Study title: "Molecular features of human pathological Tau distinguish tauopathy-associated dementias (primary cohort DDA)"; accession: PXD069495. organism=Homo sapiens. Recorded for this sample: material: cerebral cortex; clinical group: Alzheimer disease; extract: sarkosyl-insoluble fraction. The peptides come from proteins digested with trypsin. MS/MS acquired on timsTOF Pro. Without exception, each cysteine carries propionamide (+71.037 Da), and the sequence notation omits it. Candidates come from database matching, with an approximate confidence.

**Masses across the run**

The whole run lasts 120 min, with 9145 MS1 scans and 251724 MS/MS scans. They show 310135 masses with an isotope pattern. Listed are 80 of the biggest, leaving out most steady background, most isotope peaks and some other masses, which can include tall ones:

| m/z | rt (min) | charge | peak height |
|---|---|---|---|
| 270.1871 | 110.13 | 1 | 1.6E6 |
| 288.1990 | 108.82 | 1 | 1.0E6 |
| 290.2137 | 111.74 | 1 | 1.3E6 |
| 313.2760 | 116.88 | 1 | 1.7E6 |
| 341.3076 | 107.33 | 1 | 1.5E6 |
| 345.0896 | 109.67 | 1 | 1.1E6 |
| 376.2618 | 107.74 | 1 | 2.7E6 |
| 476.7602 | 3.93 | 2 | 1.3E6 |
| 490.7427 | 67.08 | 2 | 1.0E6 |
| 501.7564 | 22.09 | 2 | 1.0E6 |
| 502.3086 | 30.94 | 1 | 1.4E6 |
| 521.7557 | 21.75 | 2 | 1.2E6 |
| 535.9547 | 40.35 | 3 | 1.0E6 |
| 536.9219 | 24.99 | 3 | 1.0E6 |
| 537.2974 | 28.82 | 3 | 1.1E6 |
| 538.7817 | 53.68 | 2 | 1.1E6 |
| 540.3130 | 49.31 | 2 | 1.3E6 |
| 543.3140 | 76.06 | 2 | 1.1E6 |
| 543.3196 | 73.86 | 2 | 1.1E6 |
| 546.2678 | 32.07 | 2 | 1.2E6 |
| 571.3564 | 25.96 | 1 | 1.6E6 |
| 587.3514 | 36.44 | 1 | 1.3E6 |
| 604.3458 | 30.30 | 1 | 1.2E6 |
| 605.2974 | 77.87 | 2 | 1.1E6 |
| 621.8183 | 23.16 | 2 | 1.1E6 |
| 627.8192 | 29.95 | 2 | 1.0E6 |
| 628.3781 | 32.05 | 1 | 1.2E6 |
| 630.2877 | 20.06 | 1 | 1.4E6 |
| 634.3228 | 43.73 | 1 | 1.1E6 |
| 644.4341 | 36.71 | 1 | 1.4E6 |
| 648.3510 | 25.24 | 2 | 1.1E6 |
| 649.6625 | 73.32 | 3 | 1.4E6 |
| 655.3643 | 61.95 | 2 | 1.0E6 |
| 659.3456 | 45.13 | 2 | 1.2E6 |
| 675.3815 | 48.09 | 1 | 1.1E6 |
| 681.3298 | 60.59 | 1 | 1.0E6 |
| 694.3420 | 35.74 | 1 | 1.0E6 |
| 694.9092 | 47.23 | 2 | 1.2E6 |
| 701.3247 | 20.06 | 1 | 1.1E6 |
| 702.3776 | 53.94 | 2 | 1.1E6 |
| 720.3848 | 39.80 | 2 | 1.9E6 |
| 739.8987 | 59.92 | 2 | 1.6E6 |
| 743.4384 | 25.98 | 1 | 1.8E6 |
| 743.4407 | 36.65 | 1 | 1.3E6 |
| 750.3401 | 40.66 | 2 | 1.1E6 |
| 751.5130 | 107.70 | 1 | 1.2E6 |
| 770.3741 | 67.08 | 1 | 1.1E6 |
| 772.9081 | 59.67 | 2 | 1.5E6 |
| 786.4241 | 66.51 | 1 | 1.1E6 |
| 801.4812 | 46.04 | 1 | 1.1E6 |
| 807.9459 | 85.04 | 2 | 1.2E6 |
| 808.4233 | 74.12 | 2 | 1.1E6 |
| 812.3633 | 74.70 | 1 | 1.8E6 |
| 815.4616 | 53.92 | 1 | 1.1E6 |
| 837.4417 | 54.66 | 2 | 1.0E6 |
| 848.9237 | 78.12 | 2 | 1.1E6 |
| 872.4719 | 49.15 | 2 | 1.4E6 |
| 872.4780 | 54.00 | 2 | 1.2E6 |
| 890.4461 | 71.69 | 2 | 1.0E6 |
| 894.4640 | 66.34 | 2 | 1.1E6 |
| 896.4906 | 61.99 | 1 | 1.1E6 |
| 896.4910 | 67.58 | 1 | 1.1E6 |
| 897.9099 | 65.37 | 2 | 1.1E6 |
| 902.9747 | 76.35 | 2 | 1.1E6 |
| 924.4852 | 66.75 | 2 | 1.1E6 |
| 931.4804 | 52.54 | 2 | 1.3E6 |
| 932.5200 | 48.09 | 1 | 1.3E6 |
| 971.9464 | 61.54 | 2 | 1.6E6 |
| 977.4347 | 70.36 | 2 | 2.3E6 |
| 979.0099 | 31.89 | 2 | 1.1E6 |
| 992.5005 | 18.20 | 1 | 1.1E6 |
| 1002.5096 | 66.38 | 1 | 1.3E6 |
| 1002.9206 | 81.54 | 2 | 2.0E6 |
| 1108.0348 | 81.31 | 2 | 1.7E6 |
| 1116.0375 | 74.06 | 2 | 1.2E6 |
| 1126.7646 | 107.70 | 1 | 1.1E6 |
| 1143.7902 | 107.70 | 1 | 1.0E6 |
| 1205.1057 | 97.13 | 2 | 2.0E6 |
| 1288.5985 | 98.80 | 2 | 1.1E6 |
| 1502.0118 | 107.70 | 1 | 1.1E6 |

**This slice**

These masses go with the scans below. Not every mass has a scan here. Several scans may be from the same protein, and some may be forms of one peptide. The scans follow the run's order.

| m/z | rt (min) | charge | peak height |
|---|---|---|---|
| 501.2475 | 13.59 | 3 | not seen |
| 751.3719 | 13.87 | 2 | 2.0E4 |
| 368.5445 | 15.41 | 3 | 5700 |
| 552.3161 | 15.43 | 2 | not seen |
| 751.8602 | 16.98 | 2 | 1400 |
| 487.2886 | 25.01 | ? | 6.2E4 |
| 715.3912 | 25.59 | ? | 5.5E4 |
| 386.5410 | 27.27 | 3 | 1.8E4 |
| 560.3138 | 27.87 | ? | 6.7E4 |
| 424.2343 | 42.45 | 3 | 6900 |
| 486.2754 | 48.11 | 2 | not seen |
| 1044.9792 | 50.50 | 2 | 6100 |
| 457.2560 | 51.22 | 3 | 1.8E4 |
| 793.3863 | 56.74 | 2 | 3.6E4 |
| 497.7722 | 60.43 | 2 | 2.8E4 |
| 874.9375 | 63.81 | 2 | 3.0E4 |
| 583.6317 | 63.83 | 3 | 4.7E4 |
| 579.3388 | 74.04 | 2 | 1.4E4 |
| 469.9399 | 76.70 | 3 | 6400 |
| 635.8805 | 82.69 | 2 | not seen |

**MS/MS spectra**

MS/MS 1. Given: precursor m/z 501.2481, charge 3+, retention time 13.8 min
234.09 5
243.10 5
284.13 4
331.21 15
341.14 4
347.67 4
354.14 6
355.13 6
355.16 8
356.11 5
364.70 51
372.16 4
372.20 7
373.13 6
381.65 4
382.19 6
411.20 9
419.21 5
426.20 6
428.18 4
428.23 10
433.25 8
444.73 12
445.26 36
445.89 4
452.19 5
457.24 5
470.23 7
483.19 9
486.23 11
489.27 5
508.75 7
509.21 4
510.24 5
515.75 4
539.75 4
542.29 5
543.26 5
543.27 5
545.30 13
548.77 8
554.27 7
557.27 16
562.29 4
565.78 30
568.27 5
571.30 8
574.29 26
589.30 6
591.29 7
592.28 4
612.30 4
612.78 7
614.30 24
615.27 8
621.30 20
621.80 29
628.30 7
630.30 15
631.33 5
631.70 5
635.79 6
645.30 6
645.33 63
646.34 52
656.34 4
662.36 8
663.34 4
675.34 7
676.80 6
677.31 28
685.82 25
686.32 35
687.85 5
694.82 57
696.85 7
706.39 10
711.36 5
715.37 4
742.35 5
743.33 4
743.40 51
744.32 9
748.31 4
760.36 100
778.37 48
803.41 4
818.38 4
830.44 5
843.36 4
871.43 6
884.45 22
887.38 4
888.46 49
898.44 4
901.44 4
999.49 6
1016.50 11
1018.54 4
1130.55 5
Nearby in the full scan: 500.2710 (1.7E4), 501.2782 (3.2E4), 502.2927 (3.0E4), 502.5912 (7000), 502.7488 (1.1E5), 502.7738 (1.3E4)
Fragment ions: {"331.21": "y3", "445.26": "y4", "574.29": "y5", "645.33": "y6", "760.36": "y7", "888.46": "y8", "444.73": "y8²⁺", "1016.50": "y9", "508.75": "y9²⁺", "1130.55": "y10", "565.78": "y10²⁺", "630.30": "y11²⁺", "694.82": "y12²⁺", "486.23": "b4", "635.79": "b11²⁺", "428.23": "y4-NH3", "557.27": "y5-NH3", "628.30": "y6-NH3", "742.35": "y7-H2O", "743.33": "y7-NH3", "871.43": "y8-NH3", "999.49": "y9-NH3", "621.30": "y11-H2O²⁺", "621.80": "y11-NH3²⁺", "685.82": "y12-H2O²⁺", "686.32": "y12-NH3²⁺"}
Matches:
#1 IEENQKDAENVGR	0.99
Source protein: Calcium-dependent secretion activator 1 (CADPS, Q9ULU8)

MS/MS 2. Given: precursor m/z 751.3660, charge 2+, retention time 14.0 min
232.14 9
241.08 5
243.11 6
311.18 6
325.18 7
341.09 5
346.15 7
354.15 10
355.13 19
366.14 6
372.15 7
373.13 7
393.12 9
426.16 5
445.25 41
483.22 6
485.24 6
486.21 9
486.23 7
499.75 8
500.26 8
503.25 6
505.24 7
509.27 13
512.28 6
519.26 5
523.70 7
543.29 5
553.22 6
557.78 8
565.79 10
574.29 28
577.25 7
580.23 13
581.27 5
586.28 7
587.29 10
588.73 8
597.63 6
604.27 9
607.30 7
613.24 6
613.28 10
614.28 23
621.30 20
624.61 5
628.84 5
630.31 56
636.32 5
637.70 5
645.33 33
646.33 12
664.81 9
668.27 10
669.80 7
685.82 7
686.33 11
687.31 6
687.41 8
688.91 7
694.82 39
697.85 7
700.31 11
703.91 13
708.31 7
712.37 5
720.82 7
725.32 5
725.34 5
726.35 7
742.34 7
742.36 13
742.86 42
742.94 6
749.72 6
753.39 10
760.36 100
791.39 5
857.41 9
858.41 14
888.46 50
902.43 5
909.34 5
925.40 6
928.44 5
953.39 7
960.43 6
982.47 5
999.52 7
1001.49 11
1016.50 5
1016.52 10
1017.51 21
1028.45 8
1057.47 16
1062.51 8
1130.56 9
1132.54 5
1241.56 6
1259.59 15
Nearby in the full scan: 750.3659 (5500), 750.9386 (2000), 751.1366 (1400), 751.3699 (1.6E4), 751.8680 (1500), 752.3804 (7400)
Same neutral mass as scan 1, at another charge and at about the same time. Recurring here: scan 1's y6, y7, y8, y9, y10, y10²⁺, y11²⁺ and y12²⁺.
Fragment ions: {"232.14": "y2", "445.25": "y4", "574.29": "y5", "645.33": "y6", "760.36": "y7", "888.46": "y8", "1016.52": "y9", "1130.56": "y10", "565.79": "y10²⁺", "1259.59": "y11", "630.31": "y11²⁺", "694.82": "y12²⁺", "486.23": "b4", "614.28": "b5", "742.36": "b6", "857.41": "b7", "928.44": "b8", "1057.47": "b9", "742.34": "y7-H2O", "499.75": "y9-H2O²⁺", "621.30": "y11-H2O²⁺", "685.82": "y12-H2O²⁺", "725.34": "b6-NH3", "577.25": "b10-H2O²⁺", "742.86": "p-NH3²⁺", "243.11": "int NQ", "355.13": "int EEN-H2O", "372.15": "int ENQ", "373.13": "int EEN", "500.26": "y9-H2O²⁺+i", "686.33": "y12-H2O²⁺+i"}
Matches:
#1 IEENQKDAENVGR	0.99
Source protein: Calcium-dependent secretion activator 1 (CADPS, Q9ULU8)

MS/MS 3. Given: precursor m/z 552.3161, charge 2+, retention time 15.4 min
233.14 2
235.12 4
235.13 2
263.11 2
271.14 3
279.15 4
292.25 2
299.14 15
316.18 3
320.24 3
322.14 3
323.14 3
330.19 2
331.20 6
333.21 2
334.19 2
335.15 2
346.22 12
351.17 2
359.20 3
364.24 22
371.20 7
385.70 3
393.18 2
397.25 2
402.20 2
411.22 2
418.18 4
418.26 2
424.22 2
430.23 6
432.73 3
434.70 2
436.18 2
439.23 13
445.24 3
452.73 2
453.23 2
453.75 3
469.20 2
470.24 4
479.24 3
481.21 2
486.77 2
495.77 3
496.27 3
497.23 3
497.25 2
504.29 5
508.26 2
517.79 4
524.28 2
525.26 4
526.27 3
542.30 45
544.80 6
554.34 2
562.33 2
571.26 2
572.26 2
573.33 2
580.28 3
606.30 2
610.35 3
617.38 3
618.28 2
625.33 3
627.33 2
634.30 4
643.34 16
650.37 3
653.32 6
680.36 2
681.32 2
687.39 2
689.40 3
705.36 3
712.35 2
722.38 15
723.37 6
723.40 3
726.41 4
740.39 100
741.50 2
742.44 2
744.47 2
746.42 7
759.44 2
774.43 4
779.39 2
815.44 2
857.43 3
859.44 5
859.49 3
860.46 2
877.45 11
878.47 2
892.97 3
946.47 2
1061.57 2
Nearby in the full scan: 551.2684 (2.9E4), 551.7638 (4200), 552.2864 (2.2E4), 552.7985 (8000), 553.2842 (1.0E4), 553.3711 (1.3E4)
Fragment ions: {"331.20": "y3", "445.24": "y4", "542.30": "y5", "643.34": "y6", "740.39": "y7", "877.45": "y8", "439.23": "y8²⁺", "495.77": "y9²⁺", "364.24": "b3", "562.33": "b5", "860.46": "b8", "524.28": "y5-H2O", "525.26": "y5-NH3", "625.33": "y6-H2O", "722.38": "y7-H2O", "723.37": "y7-NH3", "859.44": "y8-H2O", "430.23": "y8-H2O²⁺", "486.77": "y9-H2O²⁺", "346.22": "b3-H2O", "235.12": "int HP", "497.23": "int PTPNS"}
Matches:
#1 ILHPTPNSPK	0.99
Source protein: Calcium-dependent secretion activator 1 (CADPS, Q9ULU8)

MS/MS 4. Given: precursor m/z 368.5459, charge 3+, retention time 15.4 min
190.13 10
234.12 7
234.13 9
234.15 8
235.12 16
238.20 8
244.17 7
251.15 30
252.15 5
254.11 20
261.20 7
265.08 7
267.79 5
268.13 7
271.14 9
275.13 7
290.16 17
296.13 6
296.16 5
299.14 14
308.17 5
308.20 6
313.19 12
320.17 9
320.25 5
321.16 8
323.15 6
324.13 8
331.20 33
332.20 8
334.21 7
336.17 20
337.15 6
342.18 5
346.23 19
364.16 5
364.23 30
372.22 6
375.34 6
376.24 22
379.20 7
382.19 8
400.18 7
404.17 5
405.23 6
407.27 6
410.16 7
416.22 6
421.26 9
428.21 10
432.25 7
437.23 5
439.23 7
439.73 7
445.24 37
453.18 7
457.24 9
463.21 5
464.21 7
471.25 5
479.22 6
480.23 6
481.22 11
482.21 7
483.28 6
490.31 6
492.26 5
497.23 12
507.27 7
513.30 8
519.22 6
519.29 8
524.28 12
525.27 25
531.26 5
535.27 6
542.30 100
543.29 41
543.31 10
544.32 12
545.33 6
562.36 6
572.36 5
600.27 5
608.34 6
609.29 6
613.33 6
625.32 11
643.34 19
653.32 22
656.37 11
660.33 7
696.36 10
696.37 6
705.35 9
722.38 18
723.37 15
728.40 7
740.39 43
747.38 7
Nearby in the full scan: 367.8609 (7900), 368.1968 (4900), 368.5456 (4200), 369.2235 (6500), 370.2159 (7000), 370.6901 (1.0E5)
Same neutral mass as scan 3, in a different charge state and at about the same time. Recurring here: scan 3's b3, y3, y4, y5, y6, y7 and y8²⁺.
Fragment ions: {"244.17": "y2", "331.20": "y3", "445.24": "y4", "542.30": "y5", "643.34": "y6", "740.39": "y7", "439.23": "y8²⁺", "364.23": "b3", "313.19": "y3-H2O", "428.21": "y4-NH3", "524.28": "y5-H2O", "525.27": "y5-NH3", "625.32": "y6-H2O", "722.38": "y7-H2O", "723.37": "y7-NH3", "346.23": "b3-H2O", "544.32": "b5-H2O", "296.16": "int PTP", "299.14": "int PNS", "497.23": "int PTPNS", "439.73": "y8²⁺+i"}
Matches:
#1 ILHPTPNSPK	0.99
Source protein: Calcium-dependent secretion activator 1 (CADPS, Q9ULU8)

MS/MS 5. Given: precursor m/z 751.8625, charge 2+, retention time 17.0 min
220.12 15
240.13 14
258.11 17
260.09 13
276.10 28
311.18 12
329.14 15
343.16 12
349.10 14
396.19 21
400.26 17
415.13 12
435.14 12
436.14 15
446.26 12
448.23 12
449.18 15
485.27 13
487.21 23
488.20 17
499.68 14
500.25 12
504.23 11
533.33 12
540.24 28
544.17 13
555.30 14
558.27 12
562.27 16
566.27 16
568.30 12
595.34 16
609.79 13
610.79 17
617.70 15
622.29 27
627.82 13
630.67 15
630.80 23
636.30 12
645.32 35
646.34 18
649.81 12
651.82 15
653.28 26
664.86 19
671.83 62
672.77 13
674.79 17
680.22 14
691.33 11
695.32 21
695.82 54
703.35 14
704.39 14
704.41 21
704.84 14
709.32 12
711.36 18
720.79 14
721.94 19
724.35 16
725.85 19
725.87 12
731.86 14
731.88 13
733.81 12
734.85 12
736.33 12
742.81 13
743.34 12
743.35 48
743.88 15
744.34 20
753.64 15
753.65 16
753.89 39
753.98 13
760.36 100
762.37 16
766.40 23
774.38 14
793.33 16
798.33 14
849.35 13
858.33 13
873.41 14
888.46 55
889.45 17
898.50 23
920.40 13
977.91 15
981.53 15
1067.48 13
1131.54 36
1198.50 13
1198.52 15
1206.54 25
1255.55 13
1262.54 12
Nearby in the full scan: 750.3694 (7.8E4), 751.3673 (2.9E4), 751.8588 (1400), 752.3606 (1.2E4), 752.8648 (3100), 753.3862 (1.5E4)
Against scan 1, the neutral mass is about 0.99 Da heavier. Shared peaks include that scan's y6, y7 and y8. Moved by the same mass, divided by the ion's charge: that scan's b11²⁺ to 636.30, y10 to 1131.54, y10²⁺ to 566.27, y11²⁺ to 630.80, y12²⁺ to 695.32.
Fragment ions: {"645.32": "y6", "760.36": "y7", "888.46": "y8", "1131.54": "y10", "566.27": "y10²⁺", "630.80": "y11²⁺", "695.32": "y12²⁺", "743.35": "b6", "636.30": "b11²⁺", "500.25": "y9-NH3²⁺", "622.29": "y11-NH3²⁺", "743.34": "p-NH3²⁺", "487.21": "int N[Deamidated]QKD"}
Matches:
#1 IEEN[Deamidated]QKDAENVGR	0.65
#2 IEENQ[Deamidated]KDAENVGR	0.30
Source protein: Calcium-dependent secretion activator 1 (CADPS, Q9ULU8)

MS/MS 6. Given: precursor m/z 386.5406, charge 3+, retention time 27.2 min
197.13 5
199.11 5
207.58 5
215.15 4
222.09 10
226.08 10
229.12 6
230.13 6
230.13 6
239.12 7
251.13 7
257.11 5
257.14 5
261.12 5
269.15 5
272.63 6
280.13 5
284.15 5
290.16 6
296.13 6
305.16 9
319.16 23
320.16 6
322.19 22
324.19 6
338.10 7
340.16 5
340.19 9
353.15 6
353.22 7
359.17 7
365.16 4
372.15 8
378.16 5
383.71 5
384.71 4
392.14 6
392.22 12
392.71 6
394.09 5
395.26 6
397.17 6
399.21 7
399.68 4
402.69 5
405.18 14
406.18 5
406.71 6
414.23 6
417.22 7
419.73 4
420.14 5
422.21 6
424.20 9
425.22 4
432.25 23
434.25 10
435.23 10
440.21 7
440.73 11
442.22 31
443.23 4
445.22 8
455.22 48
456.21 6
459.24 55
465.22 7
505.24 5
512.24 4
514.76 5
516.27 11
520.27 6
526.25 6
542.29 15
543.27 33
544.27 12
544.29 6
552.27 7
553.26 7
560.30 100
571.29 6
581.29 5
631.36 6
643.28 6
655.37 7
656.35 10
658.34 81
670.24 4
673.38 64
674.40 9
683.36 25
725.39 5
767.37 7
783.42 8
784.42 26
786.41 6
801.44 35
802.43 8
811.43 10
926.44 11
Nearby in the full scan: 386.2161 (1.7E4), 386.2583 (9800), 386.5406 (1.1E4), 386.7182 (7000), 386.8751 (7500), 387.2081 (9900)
Fragment ions: {"322.19": "y2", "459.24": "y3", "230.13": "y3²⁺", "560.30": "y4", "673.38": "y5", "801.44": "y6", "305.16": "y2-NH3", "442.22": "y3-NH3", "542.29": "y4-H2O", "543.27": "y4-NH3", "655.37": "y5-H2O", "656.35": "y5-NH3", "784.42": "y6-NH3", "392.22": "y6-H2O²⁺", "392.71": "y6-NH3²⁺", "340.16": "b3-NH3", "581.29": "b5-NH3", "372.15": "int ENQ"}
Matches:
#1 LENQITHFR	0.99
Source protein: Calcium-dependent secretion activator 1 (CADPS, Q9ULU8)

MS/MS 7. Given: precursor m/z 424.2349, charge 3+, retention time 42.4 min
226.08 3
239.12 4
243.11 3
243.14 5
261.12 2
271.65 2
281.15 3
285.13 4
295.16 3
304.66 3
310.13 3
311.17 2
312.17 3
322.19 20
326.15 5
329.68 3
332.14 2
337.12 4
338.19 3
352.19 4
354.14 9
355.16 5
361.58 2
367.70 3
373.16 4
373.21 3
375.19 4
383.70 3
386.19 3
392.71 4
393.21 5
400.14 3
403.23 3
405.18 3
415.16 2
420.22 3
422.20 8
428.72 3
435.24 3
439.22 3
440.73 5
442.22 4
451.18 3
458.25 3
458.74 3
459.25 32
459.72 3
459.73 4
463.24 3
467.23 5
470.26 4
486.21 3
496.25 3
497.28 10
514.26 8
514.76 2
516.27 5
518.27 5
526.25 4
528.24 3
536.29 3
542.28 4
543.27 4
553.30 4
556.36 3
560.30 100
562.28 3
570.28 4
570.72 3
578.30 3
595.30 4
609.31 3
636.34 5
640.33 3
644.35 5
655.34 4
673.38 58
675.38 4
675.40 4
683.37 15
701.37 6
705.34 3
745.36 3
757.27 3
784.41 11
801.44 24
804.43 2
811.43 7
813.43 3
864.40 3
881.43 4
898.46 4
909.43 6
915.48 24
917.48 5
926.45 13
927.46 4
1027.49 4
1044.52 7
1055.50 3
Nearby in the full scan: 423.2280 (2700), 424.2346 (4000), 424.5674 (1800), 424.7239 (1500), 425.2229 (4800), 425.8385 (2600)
Relative to scan 6, this peptide measures about 113.08 Da heavier. Recurring here: scan 6's y2, y3, y4, y5 and y6.
Fragment ions: {"322.19": "y2", "459.25": "y3", "560.30": "y4", "673.38": "y5", "801.44": "y6", "915.48": "y7", "1044.52": "y8", "470.26": "b4", "442.22": "y3-NH3", "542.28": "y4-H2O", "543.27": "y4-NH3", "271.65": "y4-H2O²⁺", "784.41": "y6-NH3", "392.71": "y6-NH3²⁺", "898.46": "y7-NH3", "1027.49": "y8-NH3", "239.12": "int TH", "243.11": "int NQ", "243.14": "int LE"}
Matches:
#1 LLENQITHFR	0.99
Source protein: Calcium-dependent secretion activator 1 (CADPS, Q9ULU8)

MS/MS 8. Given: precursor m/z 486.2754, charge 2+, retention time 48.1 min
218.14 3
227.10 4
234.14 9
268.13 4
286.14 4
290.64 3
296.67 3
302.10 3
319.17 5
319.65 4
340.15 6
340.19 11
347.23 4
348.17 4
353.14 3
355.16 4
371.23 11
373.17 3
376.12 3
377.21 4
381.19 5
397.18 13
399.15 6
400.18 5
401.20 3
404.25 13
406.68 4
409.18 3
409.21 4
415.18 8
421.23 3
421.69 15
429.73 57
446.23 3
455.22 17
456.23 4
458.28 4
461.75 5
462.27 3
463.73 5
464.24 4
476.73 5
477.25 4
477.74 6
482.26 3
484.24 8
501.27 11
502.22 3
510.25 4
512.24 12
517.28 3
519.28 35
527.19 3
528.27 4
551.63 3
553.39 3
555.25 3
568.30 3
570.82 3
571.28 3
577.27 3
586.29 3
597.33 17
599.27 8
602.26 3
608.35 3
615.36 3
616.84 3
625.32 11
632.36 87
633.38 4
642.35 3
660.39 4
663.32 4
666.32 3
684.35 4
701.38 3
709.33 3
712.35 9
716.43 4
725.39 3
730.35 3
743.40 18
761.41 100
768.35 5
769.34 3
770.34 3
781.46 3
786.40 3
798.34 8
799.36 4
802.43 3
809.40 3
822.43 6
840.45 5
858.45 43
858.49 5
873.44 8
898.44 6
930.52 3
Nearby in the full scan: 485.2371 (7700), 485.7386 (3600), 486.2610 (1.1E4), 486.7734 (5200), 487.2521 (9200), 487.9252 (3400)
Fragment ions: {"234.14": "y2", "347.23": "y3", "404.25": "y4", "519.28": "y5", "632.36": "y6", "761.41": "y7", "858.45": "y8", "429.73": "y8²⁺", "340.19": "b3", "568.30": "b5", "625.32": "b6", "501.27": "y5-H2O", "743.40": "y7-H2O", "840.45": "y8-H2O", "597.33": "a6", "227.10": "int PE", "286.14": "int IDG", "373.17": "int DGLS", "415.18": "int EIDG", "455.22": "int PEID", "512.24": "int PEIDG"}
Matches:
#1 LPEIDGLSK	0.99
Source protein: Calcium-dependent secretion activator 1 (CADPS, Q9ULU8) (or a close relative)

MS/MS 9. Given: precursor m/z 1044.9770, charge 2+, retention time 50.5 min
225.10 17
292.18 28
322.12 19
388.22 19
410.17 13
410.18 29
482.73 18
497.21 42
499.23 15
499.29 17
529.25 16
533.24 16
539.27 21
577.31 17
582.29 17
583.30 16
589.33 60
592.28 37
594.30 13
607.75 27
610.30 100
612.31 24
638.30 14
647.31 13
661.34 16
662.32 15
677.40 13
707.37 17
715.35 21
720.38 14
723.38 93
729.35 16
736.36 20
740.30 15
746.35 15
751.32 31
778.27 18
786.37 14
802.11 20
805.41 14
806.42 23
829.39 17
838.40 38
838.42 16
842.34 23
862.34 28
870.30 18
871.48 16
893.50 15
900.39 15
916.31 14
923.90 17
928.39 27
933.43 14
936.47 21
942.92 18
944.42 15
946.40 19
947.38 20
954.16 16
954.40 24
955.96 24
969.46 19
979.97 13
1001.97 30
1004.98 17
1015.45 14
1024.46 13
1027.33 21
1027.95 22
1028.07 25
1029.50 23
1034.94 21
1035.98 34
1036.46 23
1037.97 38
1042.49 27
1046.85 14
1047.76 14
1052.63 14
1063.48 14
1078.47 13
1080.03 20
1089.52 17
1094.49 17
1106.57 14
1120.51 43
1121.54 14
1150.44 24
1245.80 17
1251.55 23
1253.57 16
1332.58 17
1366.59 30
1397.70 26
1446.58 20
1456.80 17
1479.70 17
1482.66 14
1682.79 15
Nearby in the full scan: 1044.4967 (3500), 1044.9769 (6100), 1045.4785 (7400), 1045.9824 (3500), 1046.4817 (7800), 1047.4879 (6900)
Fragment ions: {"589.33": "y5", "805.41": "y7", "1063.48": "y9", "1120.51": "y10", "1251.55": "y11", "1366.59": "y12", "225.10": "b2", "410.18": "b4", "497.21": "b5", "610.30": "b6", "723.38": "b7", "838.40": "b8", "969.46": "b9", "928.39": "b17²⁺", "322.12": "b3-NH3", "592.28": "b6-H2O", "1035.98": "p-H2O²⁺", "1036.46": "p-NH3²⁺"}
Matches:
#1 SHNASIIDMGEESENQLSK	0.99
Source protein: Calcium-dependent secretion activator 1 (CADPS, Q9ULU8)

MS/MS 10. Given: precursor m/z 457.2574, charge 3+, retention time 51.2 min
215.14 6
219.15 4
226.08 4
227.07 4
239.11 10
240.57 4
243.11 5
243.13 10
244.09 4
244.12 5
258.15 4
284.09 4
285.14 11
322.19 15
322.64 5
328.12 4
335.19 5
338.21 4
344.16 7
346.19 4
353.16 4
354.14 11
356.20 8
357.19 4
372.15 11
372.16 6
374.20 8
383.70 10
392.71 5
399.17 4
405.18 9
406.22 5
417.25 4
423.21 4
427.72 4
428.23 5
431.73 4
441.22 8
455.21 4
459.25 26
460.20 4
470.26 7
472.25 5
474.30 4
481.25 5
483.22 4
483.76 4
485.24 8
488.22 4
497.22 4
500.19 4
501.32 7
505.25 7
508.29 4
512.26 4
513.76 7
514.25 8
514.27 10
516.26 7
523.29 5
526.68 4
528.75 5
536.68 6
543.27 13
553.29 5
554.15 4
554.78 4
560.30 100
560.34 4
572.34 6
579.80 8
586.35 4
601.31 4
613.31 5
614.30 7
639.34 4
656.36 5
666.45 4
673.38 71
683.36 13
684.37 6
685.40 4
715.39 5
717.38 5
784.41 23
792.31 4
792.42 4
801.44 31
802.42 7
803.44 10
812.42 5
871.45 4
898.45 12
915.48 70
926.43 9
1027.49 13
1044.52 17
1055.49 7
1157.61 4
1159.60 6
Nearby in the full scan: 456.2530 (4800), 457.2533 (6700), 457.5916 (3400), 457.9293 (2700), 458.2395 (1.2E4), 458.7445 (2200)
Relative to scan 7, the neutral mass is about 99.07 Da heavier. Shared peaks include scan 7's y2, y3, y4, y5, y6, y7 and y8.
Fragment ions: {"322.19": "y2", "459.25": "y3", "560.30": "y4", "673.38": "y5", "801.44": "y6", "915.48": "y7", "1044.52": "y8", "1157.61": "y9", "543.27": "y4-NH3", "656.36": "y5-NH3", "784.41": "y6-NH3", "392.71": "y6-NH3²⁺", "898.45": "y7-NH3", "1027.49": "y8-NH3", "513.76": "y8-H2O²⁺", "514.25": "y8-NH3²⁺", "226.08": "int EN-H2O", "239.11": "int TH", "243.11": "int NQ", "243.13": "int LE", "244.09": "int EN", "354.14": "int ENQ-H2O", "372.15": "int ENQ", "485.24": "int LENQ"}
Matches:
#1 VLLENQITHFR	0.99
Source protein: Calcium-dependent secretion activator 1 (CADPS, Q9ULU8)

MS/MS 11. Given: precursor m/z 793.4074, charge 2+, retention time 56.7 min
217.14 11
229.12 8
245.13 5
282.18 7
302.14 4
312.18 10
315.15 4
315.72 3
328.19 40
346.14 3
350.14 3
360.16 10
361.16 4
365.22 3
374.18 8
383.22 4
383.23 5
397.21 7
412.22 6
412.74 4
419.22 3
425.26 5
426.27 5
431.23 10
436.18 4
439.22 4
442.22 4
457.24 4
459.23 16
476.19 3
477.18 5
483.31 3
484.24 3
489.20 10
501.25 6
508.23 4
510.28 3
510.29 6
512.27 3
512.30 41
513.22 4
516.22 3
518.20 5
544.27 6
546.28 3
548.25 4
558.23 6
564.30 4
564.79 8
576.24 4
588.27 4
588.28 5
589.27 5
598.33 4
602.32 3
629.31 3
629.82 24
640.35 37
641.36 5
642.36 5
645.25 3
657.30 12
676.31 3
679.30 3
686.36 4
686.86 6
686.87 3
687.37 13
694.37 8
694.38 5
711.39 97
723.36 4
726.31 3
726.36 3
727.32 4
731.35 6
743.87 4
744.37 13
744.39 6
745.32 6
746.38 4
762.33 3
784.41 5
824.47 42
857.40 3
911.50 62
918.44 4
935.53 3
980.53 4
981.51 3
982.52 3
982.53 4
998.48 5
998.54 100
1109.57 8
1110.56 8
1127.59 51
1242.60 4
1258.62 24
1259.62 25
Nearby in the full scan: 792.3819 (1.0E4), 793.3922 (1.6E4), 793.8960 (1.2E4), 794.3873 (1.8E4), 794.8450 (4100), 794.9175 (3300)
Fragment ions: {"312.18": "y2", "425.26": "y3", "512.30": "y4", "640.35": "y5", "711.39": "y6", "824.47": "y7", "412.74": "y7²⁺", "911.50": "y8", "998.54": "y9", "1127.59": "y10", "564.30": "y10²⁺", "1258.62": "y11", "629.82": "y11²⁺", "686.36": "y12²⁺", "743.87": "y13²⁺", "328.19": "b3", "459.23": "b4", "588.27": "b5", "762.33": "b7", "694.37": "y6-NH3", "980.53": "y9-H2O", "981.51": "y9-NH3", "1109.57": "y10-H2O", "1110.56": "y10-NH3", "657.30": "b6-H2O", "857.40": "b8-H2O", "431.23": "a4", "784.41": "p-H2O²⁺", "229.12": "int DL", "245.13": "int LM", "374.18": "int LME", "489.20": "int DLME", "686.86": "y12²⁺+i", "982.52": "y9-NH3+i", "1259.62": "y11+i"}
Matches:
#1 VDLMESSIAQSIHR	0.99
Source protein: Calcium-dependent secretion activator 1 (CADPS, Q9ULU8) (or a close relative)

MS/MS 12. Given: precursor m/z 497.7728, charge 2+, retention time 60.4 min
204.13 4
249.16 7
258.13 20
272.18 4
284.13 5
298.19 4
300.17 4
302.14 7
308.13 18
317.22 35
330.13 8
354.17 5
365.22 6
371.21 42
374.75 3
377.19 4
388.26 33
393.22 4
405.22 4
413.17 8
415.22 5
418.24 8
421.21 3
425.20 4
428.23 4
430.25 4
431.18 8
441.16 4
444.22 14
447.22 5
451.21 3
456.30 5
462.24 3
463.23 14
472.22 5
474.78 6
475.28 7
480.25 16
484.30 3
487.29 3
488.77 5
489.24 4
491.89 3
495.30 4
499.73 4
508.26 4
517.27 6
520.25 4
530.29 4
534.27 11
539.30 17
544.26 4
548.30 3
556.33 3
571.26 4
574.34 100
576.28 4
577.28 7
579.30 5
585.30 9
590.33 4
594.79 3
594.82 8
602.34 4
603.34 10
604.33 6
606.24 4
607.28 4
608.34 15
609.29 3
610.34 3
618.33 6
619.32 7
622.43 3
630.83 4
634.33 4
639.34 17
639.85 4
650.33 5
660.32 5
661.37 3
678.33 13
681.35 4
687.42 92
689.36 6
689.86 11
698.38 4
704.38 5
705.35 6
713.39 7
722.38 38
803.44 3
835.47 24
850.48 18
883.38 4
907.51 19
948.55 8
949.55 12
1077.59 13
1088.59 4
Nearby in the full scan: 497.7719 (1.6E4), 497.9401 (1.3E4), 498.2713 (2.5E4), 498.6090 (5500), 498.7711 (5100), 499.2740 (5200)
Fragment ions: {"204.13": "y2", "317.22": "y3", "388.26": "y4", "574.34": "y5", "687.42": "y6", "850.48": "y7", "907.51": "y8", "308.13": "b3", "421.21": "b4", "607.28": "b5", "678.33": "b6", "660.32": "b6-H2O", "393.22": "a4", "579.30": "a5", "650.33": "a6", "488.77": "p-H2O²⁺", "371.21": "int LWA", "428.23": "int WAIG", "463.23": "int YLW", "534.27": "int YLWA"}
Matches:
#1 SGYLWAIGK	0.99
Source protein: Calcium-dependent secretion activator 1 (CADPS, Q9ULU8)

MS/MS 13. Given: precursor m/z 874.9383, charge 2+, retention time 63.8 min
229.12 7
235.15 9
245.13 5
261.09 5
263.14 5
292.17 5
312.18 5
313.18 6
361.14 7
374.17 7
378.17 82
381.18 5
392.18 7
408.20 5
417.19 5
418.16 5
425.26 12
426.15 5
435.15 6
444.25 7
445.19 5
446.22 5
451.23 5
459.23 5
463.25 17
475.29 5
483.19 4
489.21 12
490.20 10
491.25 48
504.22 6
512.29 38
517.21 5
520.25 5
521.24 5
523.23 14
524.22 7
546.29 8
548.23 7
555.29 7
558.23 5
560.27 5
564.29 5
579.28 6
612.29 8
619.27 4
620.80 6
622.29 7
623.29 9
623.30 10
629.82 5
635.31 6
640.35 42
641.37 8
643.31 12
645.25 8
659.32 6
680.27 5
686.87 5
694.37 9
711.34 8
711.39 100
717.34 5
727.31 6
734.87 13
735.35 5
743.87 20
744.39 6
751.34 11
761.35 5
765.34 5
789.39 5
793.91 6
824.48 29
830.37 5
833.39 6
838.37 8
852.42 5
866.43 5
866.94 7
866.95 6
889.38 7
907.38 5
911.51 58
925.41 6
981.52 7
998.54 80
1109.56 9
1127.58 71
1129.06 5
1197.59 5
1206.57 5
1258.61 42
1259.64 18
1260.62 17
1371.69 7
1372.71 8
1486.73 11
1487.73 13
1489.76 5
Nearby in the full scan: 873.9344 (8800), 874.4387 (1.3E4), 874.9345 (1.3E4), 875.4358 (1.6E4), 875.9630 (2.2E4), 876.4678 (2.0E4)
Compared with scan 11, this peptide measures about 163.06 Da heavier. Recurring here: that scan's y7, y8, y9, y10, y10²⁺, y11, y11²⁺ and y13²⁺. Shifted by that mass: scan 11's b3 to 491.25 (b4 here), b4 to 622.29 (b5 here), b5 to 751.34 (b6 here), b7 to 925.41 (b8 here).
Fragment ions: {"312.18": "y2", "425.26": "y3", "512.29": "y4", "640.35": "y5", "711.39": "y6", "824.48": "y7", "911.51": "y8", "998.54": "y9", "1127.58": "y10", "564.29": "y10²⁺", "1258.61": "y11", "629.82": "y11²⁺", "1371.69": "y12", "1486.73": "y13", "743.87": "y13²⁺", "263.14": "b2", "378.17": "b3", "491.25": "b4", "622.29": "b5", "751.34": "b6", "838.37": "b7", "925.41": "b8", "694.37": "y6-NH3", "981.52": "y9-NH3", "1109.56": "y10-H2O", "555.29": "y10-H2O²⁺", "620.80": "y11-H2O²⁺", "734.87": "y13-H2O²⁺", "735.35": "y13-NH3²⁺", "245.13": "b2-H2O", "907.38": "b8-H2O", "235.15": "a2", "463.25": "a4", "866.43": "p-NH3²⁺", "229.12": "int DL", "261.09": "int ME", "313.18": "int IAQ", "459.23": "int VDLM", "866.94": "p-NH3²⁺+i", "1487.73": "y13+i"}
Matches:
#1 YVDLMESSIAQSIHR	0.99
Source protein: Calcium-dependent secretion activator 1 (CADPS, Q9ULU8) (or a close relative)

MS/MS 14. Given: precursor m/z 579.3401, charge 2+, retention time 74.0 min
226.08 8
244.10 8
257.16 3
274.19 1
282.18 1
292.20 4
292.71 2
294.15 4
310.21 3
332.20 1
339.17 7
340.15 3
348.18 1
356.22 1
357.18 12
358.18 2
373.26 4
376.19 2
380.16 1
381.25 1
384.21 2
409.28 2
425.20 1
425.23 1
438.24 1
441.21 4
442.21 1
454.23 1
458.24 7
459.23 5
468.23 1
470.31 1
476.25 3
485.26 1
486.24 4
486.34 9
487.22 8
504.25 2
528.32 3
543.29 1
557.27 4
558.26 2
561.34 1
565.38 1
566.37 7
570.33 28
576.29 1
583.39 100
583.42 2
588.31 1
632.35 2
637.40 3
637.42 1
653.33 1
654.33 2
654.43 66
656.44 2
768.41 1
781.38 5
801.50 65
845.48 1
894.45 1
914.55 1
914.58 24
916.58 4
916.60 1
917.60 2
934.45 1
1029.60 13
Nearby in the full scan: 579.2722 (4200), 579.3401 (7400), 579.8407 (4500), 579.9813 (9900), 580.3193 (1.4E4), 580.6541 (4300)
Fragment ions: {"274.19": "y2", "373.26": "y3", "486.34": "y4", "583.39": "y5", "292.20": "y5²⁺", "654.43": "y6", "801.50": "y7", "914.58": "y8", "1029.60": "y9", "244.10": "b2", "357.18": "b3", "504.25": "b4", "257.16": "y2-NH3", "356.22": "y3-NH3", "566.37": "y5-NH3", "637.40": "y6-NH3", "226.08": "b2-H2O", "339.17": "b3-H2O", "340.15": "b3-NH3", "486.24": "b4-H2O", "487.22": "b4-NH3", "557.27": "b5-H2O", "558.26": "b5-NH3", "654.33": "b6-H2O", "476.25": "a4", "570.33": "p-H2O²⁺", "282.18": "int APL", "310.21": "int PLV", "332.20": "int LFA", "376.19": "int DLF", "381.25": "int APLV", "409.28": "int PLVV"}
Matches:
#1 QDLFAPLVVR	0.99
Source protein: Calcium-dependent secretion activator 1 (CADPS, Q9ULU8)

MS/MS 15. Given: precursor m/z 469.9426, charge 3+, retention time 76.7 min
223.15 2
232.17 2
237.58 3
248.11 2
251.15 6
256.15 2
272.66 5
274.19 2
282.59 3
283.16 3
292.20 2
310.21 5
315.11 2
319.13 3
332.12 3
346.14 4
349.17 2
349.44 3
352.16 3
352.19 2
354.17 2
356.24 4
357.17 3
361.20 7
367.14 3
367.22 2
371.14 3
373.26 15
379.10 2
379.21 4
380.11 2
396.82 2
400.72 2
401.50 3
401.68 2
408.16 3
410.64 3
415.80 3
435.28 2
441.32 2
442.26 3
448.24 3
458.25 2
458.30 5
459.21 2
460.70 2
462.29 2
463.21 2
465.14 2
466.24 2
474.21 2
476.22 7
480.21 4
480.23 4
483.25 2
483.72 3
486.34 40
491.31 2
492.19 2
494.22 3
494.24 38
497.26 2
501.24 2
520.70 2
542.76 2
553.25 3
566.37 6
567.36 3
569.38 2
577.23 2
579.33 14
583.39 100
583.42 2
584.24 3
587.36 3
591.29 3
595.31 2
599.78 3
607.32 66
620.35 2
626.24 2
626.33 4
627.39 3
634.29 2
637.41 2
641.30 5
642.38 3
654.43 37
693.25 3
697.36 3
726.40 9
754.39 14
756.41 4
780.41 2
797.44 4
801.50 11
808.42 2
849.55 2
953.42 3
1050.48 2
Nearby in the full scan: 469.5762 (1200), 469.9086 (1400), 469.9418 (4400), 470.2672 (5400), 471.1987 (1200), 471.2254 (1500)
Relative to scan 14, the neutral mass is about 250.14 Da heavier. Shared peaks include scan 14's y2, y3, y4, y5, y5²⁺, y6 and y7. Moved by the same mass: that scan's b2 to 494.24 (b4 here), b3 to 607.32 (b5 here), b4 to 754.39 (b6 here).
Fragment ions: {"274.19": "y2", "373.26": "y3", "486.34": "y4", "583.39": "y5", "292.20": "y5²⁺", "654.43": "y6", "801.50": "y7", "579.33": "y10²⁺", "251.15": "b2", "379.21": "b3", "494.24": "b4", "607.32": "b5", "754.39": "b6", "566.37": "y5-NH3", "637.41": "y6-NH3", "361.20": "b3-H2O", "476.22": "b4-H2O", "223.15": "a2", "466.24": "a4", "726.40": "a6", "310.21": "int PLV"}
Matches:
#1 HLQDLFAPLVVR	0.99
Source protein: Calcium-dependent secretion activator 1 (CADPS, Q9ULU8)

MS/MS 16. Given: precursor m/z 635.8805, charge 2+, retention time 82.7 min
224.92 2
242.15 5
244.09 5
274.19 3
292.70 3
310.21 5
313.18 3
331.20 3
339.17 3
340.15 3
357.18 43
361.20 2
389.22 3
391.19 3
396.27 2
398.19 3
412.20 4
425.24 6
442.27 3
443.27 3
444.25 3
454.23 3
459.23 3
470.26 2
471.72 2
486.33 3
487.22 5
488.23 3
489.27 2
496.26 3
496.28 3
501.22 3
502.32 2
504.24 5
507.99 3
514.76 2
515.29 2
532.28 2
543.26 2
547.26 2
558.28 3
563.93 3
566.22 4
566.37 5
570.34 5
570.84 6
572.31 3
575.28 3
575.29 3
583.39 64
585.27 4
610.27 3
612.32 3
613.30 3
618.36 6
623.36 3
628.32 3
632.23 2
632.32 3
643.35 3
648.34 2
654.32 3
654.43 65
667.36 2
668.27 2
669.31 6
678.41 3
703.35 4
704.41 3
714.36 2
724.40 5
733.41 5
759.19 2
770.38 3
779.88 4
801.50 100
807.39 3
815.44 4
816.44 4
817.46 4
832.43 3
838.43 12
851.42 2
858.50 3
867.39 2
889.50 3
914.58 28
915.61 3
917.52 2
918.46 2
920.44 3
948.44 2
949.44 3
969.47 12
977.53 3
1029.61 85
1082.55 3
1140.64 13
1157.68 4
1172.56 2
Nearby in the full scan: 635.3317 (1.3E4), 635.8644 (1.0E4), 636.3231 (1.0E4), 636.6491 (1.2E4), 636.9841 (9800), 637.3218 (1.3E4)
Against scan 14, this peptide measures about 113.08 Da heavier. Shared peaks include scan 14's y2, y5, y6, y7, y8 and y9. Shifted by that mass: scan 14's b2 to 357.18 (b3 here), b3 to 470.26 (b4 here).
Fragment ions: {"274.19": "y2", "583.39": "y5", "654.43": "y6", "801.50": "y7", "914.58": "y8", "1029.61": "y9", "1157.68": "y10", "242.15": "b2", "357.18": "b3", "470.26": "b4", "566.37": "y5-NH3", "1140.64": "y10-NH3", "570.34": "y10-H2O²⁺", "339.17": "b3-H2O", "340.15": "b3-NH3", "442.27": "a4", "244.09": "int QD", "310.21": "int PLV", "504.24": "int QDLF", "570.84": "y10-H2O²⁺+i"}
Matches:
#1 LQDLFAPLVVR	0.99
Source protein: Calcium-dependent secretion activator 1 (CADPS, Q9ULU8)

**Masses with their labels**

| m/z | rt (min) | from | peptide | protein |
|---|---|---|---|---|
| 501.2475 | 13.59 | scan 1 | IEENQKDAENVGR | CADPS |
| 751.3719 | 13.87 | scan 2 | IEENQKDAENVGR | CADPS |
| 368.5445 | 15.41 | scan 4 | ILHPTPNSPK | CADPS |
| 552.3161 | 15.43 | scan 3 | ILHPTPNSPK | CADPS |
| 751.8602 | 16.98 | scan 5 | IEEN[Deamidated]QKDAENVGR (site uncertain) | CADPS |
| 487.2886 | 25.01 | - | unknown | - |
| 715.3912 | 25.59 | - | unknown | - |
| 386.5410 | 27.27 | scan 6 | LENQITHFR | CADPS |
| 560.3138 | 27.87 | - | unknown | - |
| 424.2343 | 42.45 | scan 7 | LLENQITHFR | CADPS |
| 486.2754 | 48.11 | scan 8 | LPEIDGLSK | CADPS (or a close relative) |
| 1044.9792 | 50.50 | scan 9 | SHNASIIDMGEESENQLSK | CADPS |
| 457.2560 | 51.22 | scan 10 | VLLENQITHFR | CADPS |
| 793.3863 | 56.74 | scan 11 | VDLMESSIAQSIHR | CADPS (or a close relative) |
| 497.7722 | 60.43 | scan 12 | SGYLWAIGK | CADPS |
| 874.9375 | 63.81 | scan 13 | YVDLMESSIAQSIHR | CADPS (or a close relative) |
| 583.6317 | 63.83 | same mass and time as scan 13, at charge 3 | YVDLMESSIAQSIHR | CADPS (or a close relative) |
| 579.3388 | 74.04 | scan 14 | QDLFAPLVVR | CADPS |
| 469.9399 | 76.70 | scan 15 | HLQDLFAPLVVR | CADPS |
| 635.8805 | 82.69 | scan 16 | LQDLFAPLVVR | CADPS |

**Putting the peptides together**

- Scans 1, 2, 3, 4, 5, 6, 7, 8, 9, 10, 11, 12, 13, 14, 15 and 16: 13 peptides of Calcium-dependent secretion activator 1 (CADPS, Q9ULU8). These scans cover residues 222-230, 373-391, 481-490, 525-533, 788-798, 859-871 and 972-998 of its 1353 residues. 3 of the peptides could also come from a close relative.